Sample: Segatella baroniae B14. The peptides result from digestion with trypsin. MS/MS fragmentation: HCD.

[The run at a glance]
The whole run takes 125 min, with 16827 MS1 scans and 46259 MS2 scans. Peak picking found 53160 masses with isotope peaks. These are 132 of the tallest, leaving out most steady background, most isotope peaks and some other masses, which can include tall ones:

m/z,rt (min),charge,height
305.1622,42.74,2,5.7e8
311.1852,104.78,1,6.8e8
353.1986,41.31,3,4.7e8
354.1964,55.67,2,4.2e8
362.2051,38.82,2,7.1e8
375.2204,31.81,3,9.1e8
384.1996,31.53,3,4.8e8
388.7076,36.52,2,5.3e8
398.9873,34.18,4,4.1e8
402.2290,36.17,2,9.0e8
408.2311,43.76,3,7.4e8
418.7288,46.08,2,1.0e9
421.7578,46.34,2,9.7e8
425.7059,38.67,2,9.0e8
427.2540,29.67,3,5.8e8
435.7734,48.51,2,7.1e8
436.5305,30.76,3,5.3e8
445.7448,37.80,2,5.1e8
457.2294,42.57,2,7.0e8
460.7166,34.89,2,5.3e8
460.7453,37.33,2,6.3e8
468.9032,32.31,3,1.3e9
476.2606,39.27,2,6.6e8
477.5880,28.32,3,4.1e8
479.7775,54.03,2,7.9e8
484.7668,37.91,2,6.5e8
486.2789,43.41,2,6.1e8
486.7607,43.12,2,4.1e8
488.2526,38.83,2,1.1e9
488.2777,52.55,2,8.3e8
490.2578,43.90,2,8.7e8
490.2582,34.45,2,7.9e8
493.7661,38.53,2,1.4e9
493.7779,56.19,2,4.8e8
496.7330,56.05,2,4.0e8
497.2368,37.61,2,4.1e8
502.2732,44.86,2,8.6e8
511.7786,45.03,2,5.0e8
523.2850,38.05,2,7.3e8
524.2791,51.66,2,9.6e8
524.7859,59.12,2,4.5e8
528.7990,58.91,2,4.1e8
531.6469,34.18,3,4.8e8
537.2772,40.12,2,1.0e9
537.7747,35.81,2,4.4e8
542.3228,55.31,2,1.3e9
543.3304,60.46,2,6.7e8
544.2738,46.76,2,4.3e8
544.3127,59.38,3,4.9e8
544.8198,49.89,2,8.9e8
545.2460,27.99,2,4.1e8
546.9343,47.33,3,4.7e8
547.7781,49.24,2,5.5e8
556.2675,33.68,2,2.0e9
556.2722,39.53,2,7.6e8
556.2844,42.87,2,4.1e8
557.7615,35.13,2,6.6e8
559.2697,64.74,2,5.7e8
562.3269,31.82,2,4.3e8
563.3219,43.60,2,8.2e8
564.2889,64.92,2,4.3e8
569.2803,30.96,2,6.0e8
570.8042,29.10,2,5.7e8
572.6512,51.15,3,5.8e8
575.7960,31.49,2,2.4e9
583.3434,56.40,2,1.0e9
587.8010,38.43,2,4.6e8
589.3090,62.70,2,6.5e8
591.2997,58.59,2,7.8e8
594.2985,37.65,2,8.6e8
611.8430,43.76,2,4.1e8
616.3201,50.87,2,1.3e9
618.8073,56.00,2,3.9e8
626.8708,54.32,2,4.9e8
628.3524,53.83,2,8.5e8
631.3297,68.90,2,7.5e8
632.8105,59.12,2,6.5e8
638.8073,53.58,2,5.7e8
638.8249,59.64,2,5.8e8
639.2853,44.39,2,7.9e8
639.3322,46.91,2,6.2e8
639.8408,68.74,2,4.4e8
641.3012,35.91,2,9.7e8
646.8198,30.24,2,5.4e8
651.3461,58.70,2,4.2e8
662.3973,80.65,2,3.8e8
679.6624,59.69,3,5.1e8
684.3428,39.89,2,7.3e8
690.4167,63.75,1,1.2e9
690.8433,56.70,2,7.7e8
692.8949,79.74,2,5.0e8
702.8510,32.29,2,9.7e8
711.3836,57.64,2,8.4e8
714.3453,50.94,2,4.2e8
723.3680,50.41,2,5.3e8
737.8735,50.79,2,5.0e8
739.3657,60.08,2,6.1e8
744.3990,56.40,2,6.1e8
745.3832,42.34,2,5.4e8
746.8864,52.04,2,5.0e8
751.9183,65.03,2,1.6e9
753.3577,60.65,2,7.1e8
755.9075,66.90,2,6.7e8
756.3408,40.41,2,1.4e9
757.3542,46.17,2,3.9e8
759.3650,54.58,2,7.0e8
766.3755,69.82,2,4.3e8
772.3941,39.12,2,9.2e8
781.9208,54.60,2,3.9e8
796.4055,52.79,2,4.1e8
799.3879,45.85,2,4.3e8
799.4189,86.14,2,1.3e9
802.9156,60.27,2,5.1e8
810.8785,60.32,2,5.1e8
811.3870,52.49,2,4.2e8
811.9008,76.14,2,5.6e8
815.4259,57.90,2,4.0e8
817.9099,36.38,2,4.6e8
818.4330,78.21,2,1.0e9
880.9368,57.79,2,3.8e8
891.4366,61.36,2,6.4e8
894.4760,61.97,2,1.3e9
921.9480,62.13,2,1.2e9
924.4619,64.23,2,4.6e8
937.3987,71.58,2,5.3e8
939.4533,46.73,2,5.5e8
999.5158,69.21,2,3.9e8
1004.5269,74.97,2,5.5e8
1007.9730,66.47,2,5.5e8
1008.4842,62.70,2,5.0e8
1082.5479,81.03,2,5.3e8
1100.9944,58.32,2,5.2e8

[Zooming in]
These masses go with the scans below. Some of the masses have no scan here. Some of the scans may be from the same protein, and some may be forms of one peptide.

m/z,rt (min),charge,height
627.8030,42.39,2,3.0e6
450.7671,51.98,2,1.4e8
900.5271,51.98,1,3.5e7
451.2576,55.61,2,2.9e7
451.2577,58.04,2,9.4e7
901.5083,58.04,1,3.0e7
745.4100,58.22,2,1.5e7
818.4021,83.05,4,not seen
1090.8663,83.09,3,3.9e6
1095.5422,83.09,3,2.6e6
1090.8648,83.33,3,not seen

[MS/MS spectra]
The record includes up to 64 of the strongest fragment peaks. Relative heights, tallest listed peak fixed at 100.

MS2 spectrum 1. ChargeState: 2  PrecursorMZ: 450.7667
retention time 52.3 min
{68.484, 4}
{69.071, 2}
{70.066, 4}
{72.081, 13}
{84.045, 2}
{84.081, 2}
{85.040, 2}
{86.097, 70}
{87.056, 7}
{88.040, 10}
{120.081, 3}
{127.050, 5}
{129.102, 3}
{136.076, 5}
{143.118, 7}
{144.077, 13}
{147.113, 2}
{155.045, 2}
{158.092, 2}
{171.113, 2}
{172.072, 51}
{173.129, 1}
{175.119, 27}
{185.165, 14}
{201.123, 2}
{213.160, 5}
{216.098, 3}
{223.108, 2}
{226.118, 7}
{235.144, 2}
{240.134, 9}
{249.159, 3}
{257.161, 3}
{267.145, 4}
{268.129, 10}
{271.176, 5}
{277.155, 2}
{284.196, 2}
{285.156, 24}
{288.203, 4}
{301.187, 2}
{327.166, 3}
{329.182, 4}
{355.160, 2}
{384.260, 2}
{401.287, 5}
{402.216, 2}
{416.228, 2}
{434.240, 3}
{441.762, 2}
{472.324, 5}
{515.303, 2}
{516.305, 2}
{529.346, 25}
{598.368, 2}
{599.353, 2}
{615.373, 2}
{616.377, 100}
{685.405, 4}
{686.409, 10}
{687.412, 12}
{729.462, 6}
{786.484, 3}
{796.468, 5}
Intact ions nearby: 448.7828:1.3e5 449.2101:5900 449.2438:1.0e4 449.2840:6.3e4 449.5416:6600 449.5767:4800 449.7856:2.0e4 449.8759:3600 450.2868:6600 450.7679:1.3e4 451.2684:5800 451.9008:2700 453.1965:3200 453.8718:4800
Peak labels: 86.097: imm. L/I, 87.056: a1+, 143.118: int. GI-CO, 144.077: a2+, 155.045: b2-NH3+, 158.092: y1-NH3+, 171.113: int. GI, 172.072: b2+, 173.129: int. IS-CO, 175.119: y1+, 201.123: int. IS, 216.098: int. SGA, 257.161: a3+, 267.145: b3-H2O+, 268.129: b3-NH3+, 271.176: y2-NH3+, 285.156: b3+, 288.203: y2+, 329.182: int. ISGA, 355.160: b4-NH3+, 384.260: y3-NH3+, 401.287: y3+, 441.762: parent-H2O++, 472.324: y4+, 529.346: y5+, 598.368: y6-H2O+, 599.353: y6-NH3+, 616.377: y6+, 729.462: y7+, 786.484: y8+
Interpretation: NGISGALLR
Estimated probability: 0.99
Protein: Sialic acid-specific 9-O-acetylesterase (PBR_0354, D8DY05, Segatella baroniae)

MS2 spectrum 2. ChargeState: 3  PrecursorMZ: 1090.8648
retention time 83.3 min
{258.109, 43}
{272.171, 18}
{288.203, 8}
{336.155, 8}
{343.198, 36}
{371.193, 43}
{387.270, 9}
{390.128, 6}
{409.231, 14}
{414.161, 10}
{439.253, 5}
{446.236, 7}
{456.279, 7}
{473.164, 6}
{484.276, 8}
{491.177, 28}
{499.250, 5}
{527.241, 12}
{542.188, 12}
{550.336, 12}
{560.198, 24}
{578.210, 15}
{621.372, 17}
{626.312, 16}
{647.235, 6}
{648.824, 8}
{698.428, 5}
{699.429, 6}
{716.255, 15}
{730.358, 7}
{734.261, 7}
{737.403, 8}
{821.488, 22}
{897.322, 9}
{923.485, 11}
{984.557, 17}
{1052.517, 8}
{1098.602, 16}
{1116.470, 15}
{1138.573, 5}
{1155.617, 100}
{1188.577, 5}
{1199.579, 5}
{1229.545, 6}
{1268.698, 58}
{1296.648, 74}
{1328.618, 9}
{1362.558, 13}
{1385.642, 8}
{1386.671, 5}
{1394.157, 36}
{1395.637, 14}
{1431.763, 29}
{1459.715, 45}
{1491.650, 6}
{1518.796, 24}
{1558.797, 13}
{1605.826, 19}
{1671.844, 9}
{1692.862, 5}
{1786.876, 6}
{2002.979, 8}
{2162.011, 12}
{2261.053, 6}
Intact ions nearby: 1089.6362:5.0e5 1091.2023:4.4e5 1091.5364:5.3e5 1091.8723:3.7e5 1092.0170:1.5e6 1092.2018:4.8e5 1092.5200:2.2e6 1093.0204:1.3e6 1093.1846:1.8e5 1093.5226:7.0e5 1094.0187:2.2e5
Peak labels: 258.109: b3+, 272.171: y2+, 343.198: a4+, 371.193: b4+, 409.231: y3+, 414.161: int. PNSD, 439.253: int. DIIP, 456.279: a5+, 484.276: b5+, 626.312: int. PNSDIV, 648.824: y10++, 730.358: y11++, 737.403: y6+, 923.485: y7+, 1052.517: y8+, 1199.579: y9+, 1296.648: y10+, 1385.642: y23-NH3++, 1394.157: y23++, 1459.715: y11+, 1558.797: y12+, 1671.844: y13+, 1786.876: y14+, 2162.011: y17+, 2261.053: y18+
Interpretation: AADIIPNSDIVC[Carbamidomethyl]TNDLVYPFEWSQIHPR
Estimated probability: 0.99
Protein: Sialic acid-specific 9-O-acetylesterase (PBR_0354, D8DY05, Segatella baroniae)

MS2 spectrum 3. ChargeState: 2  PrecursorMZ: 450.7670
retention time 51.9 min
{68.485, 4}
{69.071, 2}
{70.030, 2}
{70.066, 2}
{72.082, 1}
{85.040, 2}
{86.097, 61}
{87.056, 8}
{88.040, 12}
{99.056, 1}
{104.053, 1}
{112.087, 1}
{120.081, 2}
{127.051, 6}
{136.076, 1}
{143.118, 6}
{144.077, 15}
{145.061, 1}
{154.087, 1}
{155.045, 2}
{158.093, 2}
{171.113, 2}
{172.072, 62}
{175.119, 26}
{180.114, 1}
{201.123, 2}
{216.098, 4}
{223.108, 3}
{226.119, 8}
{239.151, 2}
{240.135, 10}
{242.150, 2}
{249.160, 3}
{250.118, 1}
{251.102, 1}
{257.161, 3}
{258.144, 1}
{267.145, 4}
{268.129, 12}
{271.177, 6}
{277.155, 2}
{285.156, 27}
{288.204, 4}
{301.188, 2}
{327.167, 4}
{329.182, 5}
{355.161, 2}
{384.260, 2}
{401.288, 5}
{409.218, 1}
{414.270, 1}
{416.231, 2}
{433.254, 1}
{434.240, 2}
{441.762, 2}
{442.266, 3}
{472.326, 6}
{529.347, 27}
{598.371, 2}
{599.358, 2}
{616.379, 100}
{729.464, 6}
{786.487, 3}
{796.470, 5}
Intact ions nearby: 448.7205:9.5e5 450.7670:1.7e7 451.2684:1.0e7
The same precursor as scan 1 and at about the same time. The peaks in common include scan 1's y1+, y2+, y3+, y4+, y5+, y6+, y7+ and y8+.
Peak labels: 86.097: imm. L/I, 87.056: a1+, 112.087: imm. R-NH3, 127.051: int. SG-H2O, 143.118: int. GI-CO, 144.077: a2+, 145.061: int. SG, 155.045: b2-NH3+, 158.093: y1-NH3+, 171.113: int. GI, 172.072: b2+, 175.119: y1+, 201.123: int. IS, 216.098: int. SGA, 240.135: int. GIS-H2O, 242.150: int. GAL, 257.161: a3+, 258.144: int. GIS, 267.145: b3-H2O+, 268.129: b3-NH3+, 271.177: y2-NH3+, 285.156: b3+, 288.204: y2+, 329.182: int. ISGA, 355.161: b4-NH3+, 384.260: y3-NH3+, 401.288: y3+, 441.762: parent-H2O++, 472.326: y4+, 529.347: y5+, 598.371: y6-H2O+, 599.358: y6-NH3+, 616.379: y6+, 729.464: y7+, 786.487: y8+
Interpretation: NGISGALLR
Estimated probability: 0.99
Protein: Sialic acid-specific 9-O-acetylesterase (PBR_0354, D8DY05, Segatella baroniae)

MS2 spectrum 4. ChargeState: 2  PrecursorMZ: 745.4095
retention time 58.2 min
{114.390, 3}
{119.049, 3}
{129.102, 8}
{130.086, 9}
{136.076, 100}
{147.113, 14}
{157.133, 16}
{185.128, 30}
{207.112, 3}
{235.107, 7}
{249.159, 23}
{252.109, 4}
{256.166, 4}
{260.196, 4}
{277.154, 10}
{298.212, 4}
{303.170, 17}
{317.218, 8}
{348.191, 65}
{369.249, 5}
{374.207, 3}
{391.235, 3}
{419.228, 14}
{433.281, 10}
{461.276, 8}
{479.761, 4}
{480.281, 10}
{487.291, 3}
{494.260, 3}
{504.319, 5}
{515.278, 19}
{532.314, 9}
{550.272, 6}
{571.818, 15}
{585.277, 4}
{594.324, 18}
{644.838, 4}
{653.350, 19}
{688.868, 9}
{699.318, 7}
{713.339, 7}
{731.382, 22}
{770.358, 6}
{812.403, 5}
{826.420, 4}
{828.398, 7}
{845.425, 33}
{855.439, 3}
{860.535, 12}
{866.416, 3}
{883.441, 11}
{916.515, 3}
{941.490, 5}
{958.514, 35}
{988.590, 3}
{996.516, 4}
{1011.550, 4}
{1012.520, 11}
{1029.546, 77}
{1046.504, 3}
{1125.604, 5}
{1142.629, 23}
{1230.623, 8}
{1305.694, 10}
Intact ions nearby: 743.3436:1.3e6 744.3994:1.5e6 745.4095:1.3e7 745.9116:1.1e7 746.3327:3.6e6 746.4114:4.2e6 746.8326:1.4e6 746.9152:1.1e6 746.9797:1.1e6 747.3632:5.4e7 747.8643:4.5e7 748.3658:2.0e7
Peak labels: 129.102: y1-H2O+, 130.086: y1-NH3+, 136.076: imm. Y, 147.113: y1+, 157.133: a2+, 185.128: b2+, 207.112: int. AY-CO, 235.107: int. AY, 249.159: int. YI-CO, 252.109: int. NH, 260.196: y2+, 277.154: int. YI, 298.212: int. IAL, 317.218: y3+, 348.191: b3+, 419.228: int. AYIA, 433.281: a4+, 461.276: b4+, 479.761: y8++, 480.281: y4+, 504.319: a5+, 515.278: y9++, 532.314: b5+, 571.818: y10++, 594.324: y5+, 644.838: y11-NH3++, 653.350: y11++, 688.868: y12++, 731.382: y6+, 828.398: y7-NH3+, 845.425: y7+, 941.490: y8-NH3+, 958.514: y8+, 1012.520: y9-NH3+, 1029.546: y9+, 1125.604: y10-NH3+, 1142.629: y10+, 1230.623: b11+, 1305.694: y11+
Interpretation: LAYIALNHNYGIK
Estimated probability: 0.99
Protein: Sialic acid-specific 9-O-acetylesterase (PBR_0354, D8DY05, Segatella baroniae)

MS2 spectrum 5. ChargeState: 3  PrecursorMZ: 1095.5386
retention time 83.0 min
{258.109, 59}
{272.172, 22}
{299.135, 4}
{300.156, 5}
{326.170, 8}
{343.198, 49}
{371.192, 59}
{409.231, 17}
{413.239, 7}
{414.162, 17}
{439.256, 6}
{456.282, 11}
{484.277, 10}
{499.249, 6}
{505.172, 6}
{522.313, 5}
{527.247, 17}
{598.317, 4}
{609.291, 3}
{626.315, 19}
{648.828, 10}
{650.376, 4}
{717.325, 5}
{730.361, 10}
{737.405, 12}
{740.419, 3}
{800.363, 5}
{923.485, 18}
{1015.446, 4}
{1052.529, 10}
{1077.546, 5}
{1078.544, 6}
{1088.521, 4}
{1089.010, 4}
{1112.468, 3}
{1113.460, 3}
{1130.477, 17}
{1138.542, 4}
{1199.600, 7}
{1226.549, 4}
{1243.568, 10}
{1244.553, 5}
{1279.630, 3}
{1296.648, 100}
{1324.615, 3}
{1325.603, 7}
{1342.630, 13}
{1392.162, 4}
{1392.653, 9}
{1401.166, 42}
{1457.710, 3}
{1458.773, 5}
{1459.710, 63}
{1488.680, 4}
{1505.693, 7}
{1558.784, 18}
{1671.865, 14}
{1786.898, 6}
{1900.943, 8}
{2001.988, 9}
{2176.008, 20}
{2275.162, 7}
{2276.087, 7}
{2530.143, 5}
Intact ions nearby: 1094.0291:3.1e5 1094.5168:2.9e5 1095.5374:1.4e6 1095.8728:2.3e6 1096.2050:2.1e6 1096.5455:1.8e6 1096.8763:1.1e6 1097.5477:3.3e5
Compared with scan 2, the neutral mass is about 14.02 Da heavier. Recurring here: that scan's y9+, y10+, y10++, y11+, y11++, y12+, y13+ and y14+. Moved by the same mass, divided by the ion's charge: scan 2's y17+ to 2176.008, y23++ to 1401.166.
Peak labels: 258.109: b3+, 272.172: y2+, 299.135: int. PNS, 300.156: int. ADI, 343.198: a4+, 371.192: b4+, 409.231: y3+, 413.239: int. ADII, 414.162: int. PNSD, 439.256: int. DIIP, 456.282: a5+, 484.277: b5+, 505.172: int. C[Propionamide]TND, 522.313: y4+, 527.247: int. PNSDI, 626.315: int. PNSDIV, 648.828: y10++, 650.376: y5+, 730.361: y11++, 737.405: y6+, 923.485: y7+, 1052.529: y8+, 1088.521: y17++, 1199.600: y9+, 1279.630: y10-NH3+, 1296.648: y10+, 1392.162: y23-H2O++, 1392.653: y23-NH3++, 1401.166: y23++, 1457.710: y24++, 1459.710: y11+, 1558.784: y12+, 1671.865: y13+, 1786.898: y14+, 1900.943: y15+, 2001.988: y16+, 2176.008: y17+
Interpretation: AADIIPNSDIVC[Propionamide]TNDLVYPFEWSQIHPR
Estimated probability: 0.90
Protein: Sialic acid-specific 9-O-acetylesterase (PBR_0354, D8DY05, Segatella baroniae)

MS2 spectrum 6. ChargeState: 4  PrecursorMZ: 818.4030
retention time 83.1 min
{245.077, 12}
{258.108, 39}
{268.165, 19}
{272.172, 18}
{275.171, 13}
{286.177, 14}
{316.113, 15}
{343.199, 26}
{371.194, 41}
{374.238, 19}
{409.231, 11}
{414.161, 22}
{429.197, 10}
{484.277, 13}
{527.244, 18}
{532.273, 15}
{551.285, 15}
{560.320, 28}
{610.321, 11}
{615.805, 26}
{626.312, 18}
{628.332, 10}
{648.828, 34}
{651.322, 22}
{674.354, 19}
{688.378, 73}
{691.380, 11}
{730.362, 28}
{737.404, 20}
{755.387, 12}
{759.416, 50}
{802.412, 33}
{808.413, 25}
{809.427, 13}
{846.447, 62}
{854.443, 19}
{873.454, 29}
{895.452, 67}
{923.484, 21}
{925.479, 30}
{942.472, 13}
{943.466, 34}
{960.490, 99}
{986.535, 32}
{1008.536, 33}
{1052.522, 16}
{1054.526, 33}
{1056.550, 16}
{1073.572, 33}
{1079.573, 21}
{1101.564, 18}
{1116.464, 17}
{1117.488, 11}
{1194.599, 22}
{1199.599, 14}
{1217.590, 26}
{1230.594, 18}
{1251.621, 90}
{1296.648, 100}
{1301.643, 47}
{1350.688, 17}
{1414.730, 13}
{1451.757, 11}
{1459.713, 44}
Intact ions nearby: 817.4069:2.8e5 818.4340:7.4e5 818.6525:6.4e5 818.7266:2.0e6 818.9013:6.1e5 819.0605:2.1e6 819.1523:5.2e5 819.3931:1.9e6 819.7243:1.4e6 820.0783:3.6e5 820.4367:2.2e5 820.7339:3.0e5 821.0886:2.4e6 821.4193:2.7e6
The same neutral mass as scan 2, in a different charge state and at about the same time. Recurring here: that scan's y6+, y7+, y8+, y9+, y10+, y10++, y11+ and y11++.
Peak labels: 258.108: b3+, 272.172: y2+, 343.199: a4+, 371.194: b4+, 409.231: y3+, 414.161: int. PNSD, 484.277: b5+, 527.244: int. PNSDI, 626.312: int. PNSDIV, 648.828: y10++, 730.362: y11++, 737.404: y6+, 923.484: y7+, 1052.522: y8+, 1199.599: y9+, 1296.648: y10+, 1459.713: y11+
Interpretation: AADIIPNSDIVC[Carbamidomethyl]TNDLVYPFEWSQIHPR
Estimated probability: 0.90
Protein: Sialic acid-specific 9-O-acetylesterase (PBR_0354, D8DY05, Segatella baroniae)
Looks chimeric with: IATVGDAISYIEANAK, charge 2, m/z 818.43; its peaks: 286.177: b3+, 532.273: y5+, 628.332: b7+, 895.452: y8+, 1008.536: y9+, 1079.573: y10+, 1194.599: y11+, 1251.621: y12+, 1350.688: y13+

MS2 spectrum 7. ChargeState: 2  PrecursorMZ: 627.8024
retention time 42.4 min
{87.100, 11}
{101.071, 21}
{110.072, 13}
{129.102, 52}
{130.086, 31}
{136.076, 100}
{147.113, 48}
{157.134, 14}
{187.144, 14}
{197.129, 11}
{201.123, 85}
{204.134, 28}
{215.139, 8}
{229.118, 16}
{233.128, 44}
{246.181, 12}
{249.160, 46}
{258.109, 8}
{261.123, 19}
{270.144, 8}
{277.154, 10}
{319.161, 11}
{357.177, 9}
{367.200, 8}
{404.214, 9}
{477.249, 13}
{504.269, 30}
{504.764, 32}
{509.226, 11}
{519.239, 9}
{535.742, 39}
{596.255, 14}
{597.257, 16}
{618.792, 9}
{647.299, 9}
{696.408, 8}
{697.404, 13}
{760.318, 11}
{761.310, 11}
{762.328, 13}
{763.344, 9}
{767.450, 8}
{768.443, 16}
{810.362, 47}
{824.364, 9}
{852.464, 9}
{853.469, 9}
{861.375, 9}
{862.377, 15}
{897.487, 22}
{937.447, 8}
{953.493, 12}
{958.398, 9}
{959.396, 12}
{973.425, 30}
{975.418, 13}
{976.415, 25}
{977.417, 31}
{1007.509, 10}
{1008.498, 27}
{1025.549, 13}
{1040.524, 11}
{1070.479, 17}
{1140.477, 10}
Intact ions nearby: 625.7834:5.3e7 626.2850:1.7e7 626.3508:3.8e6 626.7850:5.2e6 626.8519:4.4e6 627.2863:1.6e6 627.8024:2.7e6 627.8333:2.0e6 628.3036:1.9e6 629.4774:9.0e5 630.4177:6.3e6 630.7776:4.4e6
Peak labels: 101.071: imm. Q, 129.102: y1-H2O+, 130.086: y1-NH3+, 136.076: imm. Y, 147.113: y1+, 157.134: a2+, 204.134: y2+, 258.109: int. AEG, 404.214: y4+, 519.239: y5+, 535.742: y9++, 647.299: y6+, 810.362: y7+, 973.425: y8+, 1070.479: y9+
Interpretation: IAPYYQDAEGK
Estimated probability: 0.99
Protein: Sialic acid-specific 9-O-acetylesterase (PBR_0354, D8DY05, Segatella baroniae)

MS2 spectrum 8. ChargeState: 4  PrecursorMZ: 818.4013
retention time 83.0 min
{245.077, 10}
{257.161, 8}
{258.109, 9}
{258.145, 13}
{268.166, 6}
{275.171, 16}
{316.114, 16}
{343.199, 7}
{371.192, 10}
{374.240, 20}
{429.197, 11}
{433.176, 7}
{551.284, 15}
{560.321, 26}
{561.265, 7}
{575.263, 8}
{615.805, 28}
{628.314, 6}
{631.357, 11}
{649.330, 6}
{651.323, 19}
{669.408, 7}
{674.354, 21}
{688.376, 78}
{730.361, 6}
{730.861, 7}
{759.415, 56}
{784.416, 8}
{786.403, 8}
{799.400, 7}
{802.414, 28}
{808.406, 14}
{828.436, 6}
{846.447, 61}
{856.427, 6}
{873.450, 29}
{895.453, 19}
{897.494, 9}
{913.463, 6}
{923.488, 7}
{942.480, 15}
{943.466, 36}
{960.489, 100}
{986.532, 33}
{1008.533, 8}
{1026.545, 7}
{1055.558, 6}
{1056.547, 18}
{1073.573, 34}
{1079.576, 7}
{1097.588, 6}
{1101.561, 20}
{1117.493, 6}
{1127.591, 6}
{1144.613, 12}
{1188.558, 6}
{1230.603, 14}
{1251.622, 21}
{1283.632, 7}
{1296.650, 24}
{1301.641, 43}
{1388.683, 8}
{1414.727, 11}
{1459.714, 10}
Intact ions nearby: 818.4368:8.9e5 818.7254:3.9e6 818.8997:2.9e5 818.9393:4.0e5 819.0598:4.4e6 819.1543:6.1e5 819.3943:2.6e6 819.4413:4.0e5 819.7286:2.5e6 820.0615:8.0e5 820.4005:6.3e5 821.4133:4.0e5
Same neutral mass as scan 2, at another charge and at about the same time. Recurring here: scan 2's b3+, b4+, y7+, y10+, y11+ and y11++.
Peak labels: 258.109: b3+, 343.199: a4+, 371.192: b4+, 730.361: y11++, 730.861: y11++ isotope, 923.488: y7+, 1296.650: y10+, 1459.714: y11+
Interpretation: AADIIPNSDIVC[Carbamidomethyl]TNDLVYPFEWSQIHPR
Estimated probability: 0.60
Other possibilities: none of these (confidence 0.40)
Protein: Sialic acid-specific 9-O-acetylesterase (PBR_0354, D8DY05, Segatella baroniae), if the peptide is right
Looks chimeric with: IATVGDAISYIEANAK, charge 2, m/z 818.43; its peaks: 895.453: y8+, 1008.533: y9+, 1079.576: y10+, 1251.622: y12+

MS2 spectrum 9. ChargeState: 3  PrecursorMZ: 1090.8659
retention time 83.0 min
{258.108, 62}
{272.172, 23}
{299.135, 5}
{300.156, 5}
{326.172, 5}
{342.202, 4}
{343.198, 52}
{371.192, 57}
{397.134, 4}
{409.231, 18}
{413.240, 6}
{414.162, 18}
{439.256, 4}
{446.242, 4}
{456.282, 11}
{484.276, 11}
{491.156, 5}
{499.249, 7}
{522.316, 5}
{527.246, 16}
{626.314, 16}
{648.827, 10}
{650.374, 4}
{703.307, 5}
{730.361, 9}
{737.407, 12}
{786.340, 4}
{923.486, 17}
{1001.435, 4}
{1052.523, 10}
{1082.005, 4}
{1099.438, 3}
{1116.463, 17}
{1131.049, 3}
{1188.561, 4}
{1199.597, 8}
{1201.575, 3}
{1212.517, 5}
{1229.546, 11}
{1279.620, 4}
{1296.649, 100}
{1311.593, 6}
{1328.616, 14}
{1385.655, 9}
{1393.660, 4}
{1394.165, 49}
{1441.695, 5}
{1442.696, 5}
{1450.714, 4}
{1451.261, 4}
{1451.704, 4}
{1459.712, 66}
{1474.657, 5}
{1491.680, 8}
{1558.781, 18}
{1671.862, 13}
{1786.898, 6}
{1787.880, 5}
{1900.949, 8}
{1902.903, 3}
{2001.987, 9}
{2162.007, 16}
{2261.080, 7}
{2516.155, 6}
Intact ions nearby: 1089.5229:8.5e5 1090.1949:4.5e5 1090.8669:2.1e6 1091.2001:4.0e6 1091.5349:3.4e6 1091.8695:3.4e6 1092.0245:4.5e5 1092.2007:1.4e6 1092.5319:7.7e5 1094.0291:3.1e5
The same precursor as scan 2 and at about the same time. Recurring here: that scan's y11+, y11++, y12+, y13+, y14+, y17+, y18+ and y23++.
Peak labels: 258.108: b3+, 272.172: y2+, 299.135: int. PNS, 300.156: int. ADI, 342.202: int. DII, 343.198: a4+, 371.192: b4+, 409.231: y3+, 413.240: int. ADII, 414.162: int. PNSD, 439.256: int. DIIP, 456.282: a5+, 484.276: b5+, 491.156: int. C[Carbamidomethyl]TND, 522.316: y4+, 527.246: int. PNSDI, 626.314: int. PNSDIV, 648.827: y10++, 650.374: y5+, 730.361: y11++, 737.407: y6+, 923.486: y7+, 1052.523: y8+, 1131.049: y18++, 1199.597: y9+, 1279.620: y10-NH3+, 1296.649: y10+, 1385.655: y23-NH3++, 1394.165: y23++, 1441.695: y11-H2O+, 1442.696: y11-NH3+, 1450.714: y24++, 1459.712: y11+, 1558.781: y12+, 1671.862: y13+, 1786.898: y14+, 1900.949: y15+, 2001.987: y16+, 2162.007: y17+, 2261.080: y18+
Interpretation: AADIIPNSDIVC[Carbamidomethyl]TNDLVYPFEWSQIHPR
Estimated probability: 0.99
Protein: Sialic acid-specific 9-O-acetylesterase (PBR_0354, D8DY05, Segatella baroniae)

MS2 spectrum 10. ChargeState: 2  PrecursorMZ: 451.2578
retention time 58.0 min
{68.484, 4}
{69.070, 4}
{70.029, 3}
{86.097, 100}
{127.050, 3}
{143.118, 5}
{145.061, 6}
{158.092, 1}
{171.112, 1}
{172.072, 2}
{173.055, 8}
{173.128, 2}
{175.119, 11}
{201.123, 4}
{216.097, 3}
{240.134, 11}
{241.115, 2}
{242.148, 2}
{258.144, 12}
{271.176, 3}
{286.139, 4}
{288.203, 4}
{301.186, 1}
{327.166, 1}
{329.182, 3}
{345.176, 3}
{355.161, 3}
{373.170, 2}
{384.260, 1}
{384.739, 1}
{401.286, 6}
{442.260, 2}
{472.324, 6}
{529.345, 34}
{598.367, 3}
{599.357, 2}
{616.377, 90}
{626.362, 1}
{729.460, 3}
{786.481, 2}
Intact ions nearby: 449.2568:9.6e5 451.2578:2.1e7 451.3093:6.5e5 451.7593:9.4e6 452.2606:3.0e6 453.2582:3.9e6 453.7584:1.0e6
Compared with scan 3, the neutral mass is about 0.98 Da heavier. The peaks in common include that scan's y1+, y2+, y3+, y4+, y5+, y6+, y7+ and y8+. Moved by the same mass: that scan's b2+ to 173.055, b3+ to 286.139.
Peak labels: 86.097: imm. L/I, 143.118: int. GI-CO, 145.061: a2+, 158.092: y1-NH3+, 171.112: int. GI, 173.055: b2+, 173.128: int. IS-CO, 175.119: y1+, 201.123: int. IS, 216.097: int. SGA, 242.148: int. GAL, 258.144: a3+, 271.176: y2-NH3+, 286.139: b3+, 288.203: y2+, 329.182: int. ISGA, 345.176: a4+, 355.161: b4-H2O+, 373.170: b4+, 384.260: y3-NH3+, 384.739: y8-H2O++, 401.286: y3+, 472.324: y4+, 529.345: y5+, 598.367: y6-H2O+, 616.377: y6+, 729.460: y7+, 786.481: y8+
Interpretation: N[Deamidated]GISGALLR
Estimated probability: 0.99
Protein: Sialic acid-specific 9-O-acetylesterase (PBR_0354, D8DY05, Segatella baroniae)

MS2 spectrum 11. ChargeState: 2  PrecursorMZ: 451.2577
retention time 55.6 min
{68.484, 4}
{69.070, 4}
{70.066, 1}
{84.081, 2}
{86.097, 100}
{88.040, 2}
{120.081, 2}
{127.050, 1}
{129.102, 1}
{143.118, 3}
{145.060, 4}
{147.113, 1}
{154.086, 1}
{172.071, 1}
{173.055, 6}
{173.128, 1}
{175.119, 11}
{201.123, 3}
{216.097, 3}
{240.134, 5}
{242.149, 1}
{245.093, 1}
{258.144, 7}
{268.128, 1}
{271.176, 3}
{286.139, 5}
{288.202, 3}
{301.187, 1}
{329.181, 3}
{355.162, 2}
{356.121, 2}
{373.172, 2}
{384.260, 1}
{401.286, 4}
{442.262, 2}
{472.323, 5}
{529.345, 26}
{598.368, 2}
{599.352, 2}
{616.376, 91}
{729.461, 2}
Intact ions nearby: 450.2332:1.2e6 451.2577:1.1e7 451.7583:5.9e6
Same precursor as scan 10, but 2 min earlier. Recurring here: that scan's b4+, y1+, y2+, y3+, y4+, y5+, y6+ and y7+.
Peak labels: 86.097: imm. L/I, 88.040: a1+, 145.060: a2+, 173.055: b2+, 173.128: int. IS-CO, 175.119: y1+, 201.123: int. IS, 216.097: int. SGA, 242.149: int. GAL, 258.144: a3+, 268.128: b3-H2O+, 271.176: y2-NH3+, 286.139: b3+, 288.202: y2+, 329.181: int. ISGA, 355.162: b4-H2O+, 373.172: b4+, 384.260: y3-NH3+, 401.286: y3+, 472.323: y4+, 529.345: y5+, 598.368: y6-H2O+, 599.352: y6-NH3+, 616.376: y6+, 729.461: y7+
Interpretation: N[Deamidated]GISGALLR
Estimated probability: 0.98
Protein: Sialic acid-specific 9-O-acetylesterase (PBR_0354, D8DY05, Segatella baroniae)

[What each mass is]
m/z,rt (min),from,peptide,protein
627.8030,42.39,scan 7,IAPYYQDAEGK,Sialic acid-specific 9-O-acetylesterase (D8DY05)
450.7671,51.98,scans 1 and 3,NGISGALLR,Sialic acid-specific 9-O-acetylesterase (D8DY05)
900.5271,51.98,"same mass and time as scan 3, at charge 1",NGISGALLR,Sialic acid-specific 9-O-acetylesterase (D8DY05)
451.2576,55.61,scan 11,N[Deamidated]GISGALLR,Sialic acid-specific 9-O-acetylesterase (D8DY05)
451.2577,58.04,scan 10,N[Deamidated]GISGALLR,Sialic acid-specific 9-O-acetylesterase (D8DY05)
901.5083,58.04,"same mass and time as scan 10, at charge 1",N[Deamidated]GISGALLR,Sialic acid-specific 9-O-acetylesterase (D8DY05)
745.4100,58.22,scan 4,LAYIALNHNYGIK,Sialic acid-specific 9-O-acetylesterase (D8DY05)
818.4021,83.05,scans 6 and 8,AADIIPNSDIVC[Carbamidomethyl]TNDLVYPFEWSQIHPR,Sialic acid-specific 9-O-acetylesterase (D8DY05)
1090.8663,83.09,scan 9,AADIIPNSDIVC[Carbamidomethyl]TNDLVYPFEWSQIHPR,Sialic acid-specific 9-O-acetylesterase (D8DY05)
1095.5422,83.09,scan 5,AADIIPNSDIVC[Propionamide]TNDLVYPFEWSQIHPR,Sialic acid-specific 9-O-acetylesterase (D8DY05)
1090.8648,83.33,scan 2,AADIIPNSDIVC[Carbamidomethyl]TNDLVYPFEWSQIHPR,Sialic acid-specific 9-O-acetylesterase (D8DY05)

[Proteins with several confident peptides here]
- Scans 1, 2, 3, 4, 5, 6, 7, 9, 10 and 11: 4 peptides of Sialic acid-specific 9-O-acetylesterase (PBR_0354, D8DY05, Segatella baroniae). These scans cover residues 303-322, 328-355 and 364-376 of its 485 residues. Scan 8 may belong here too.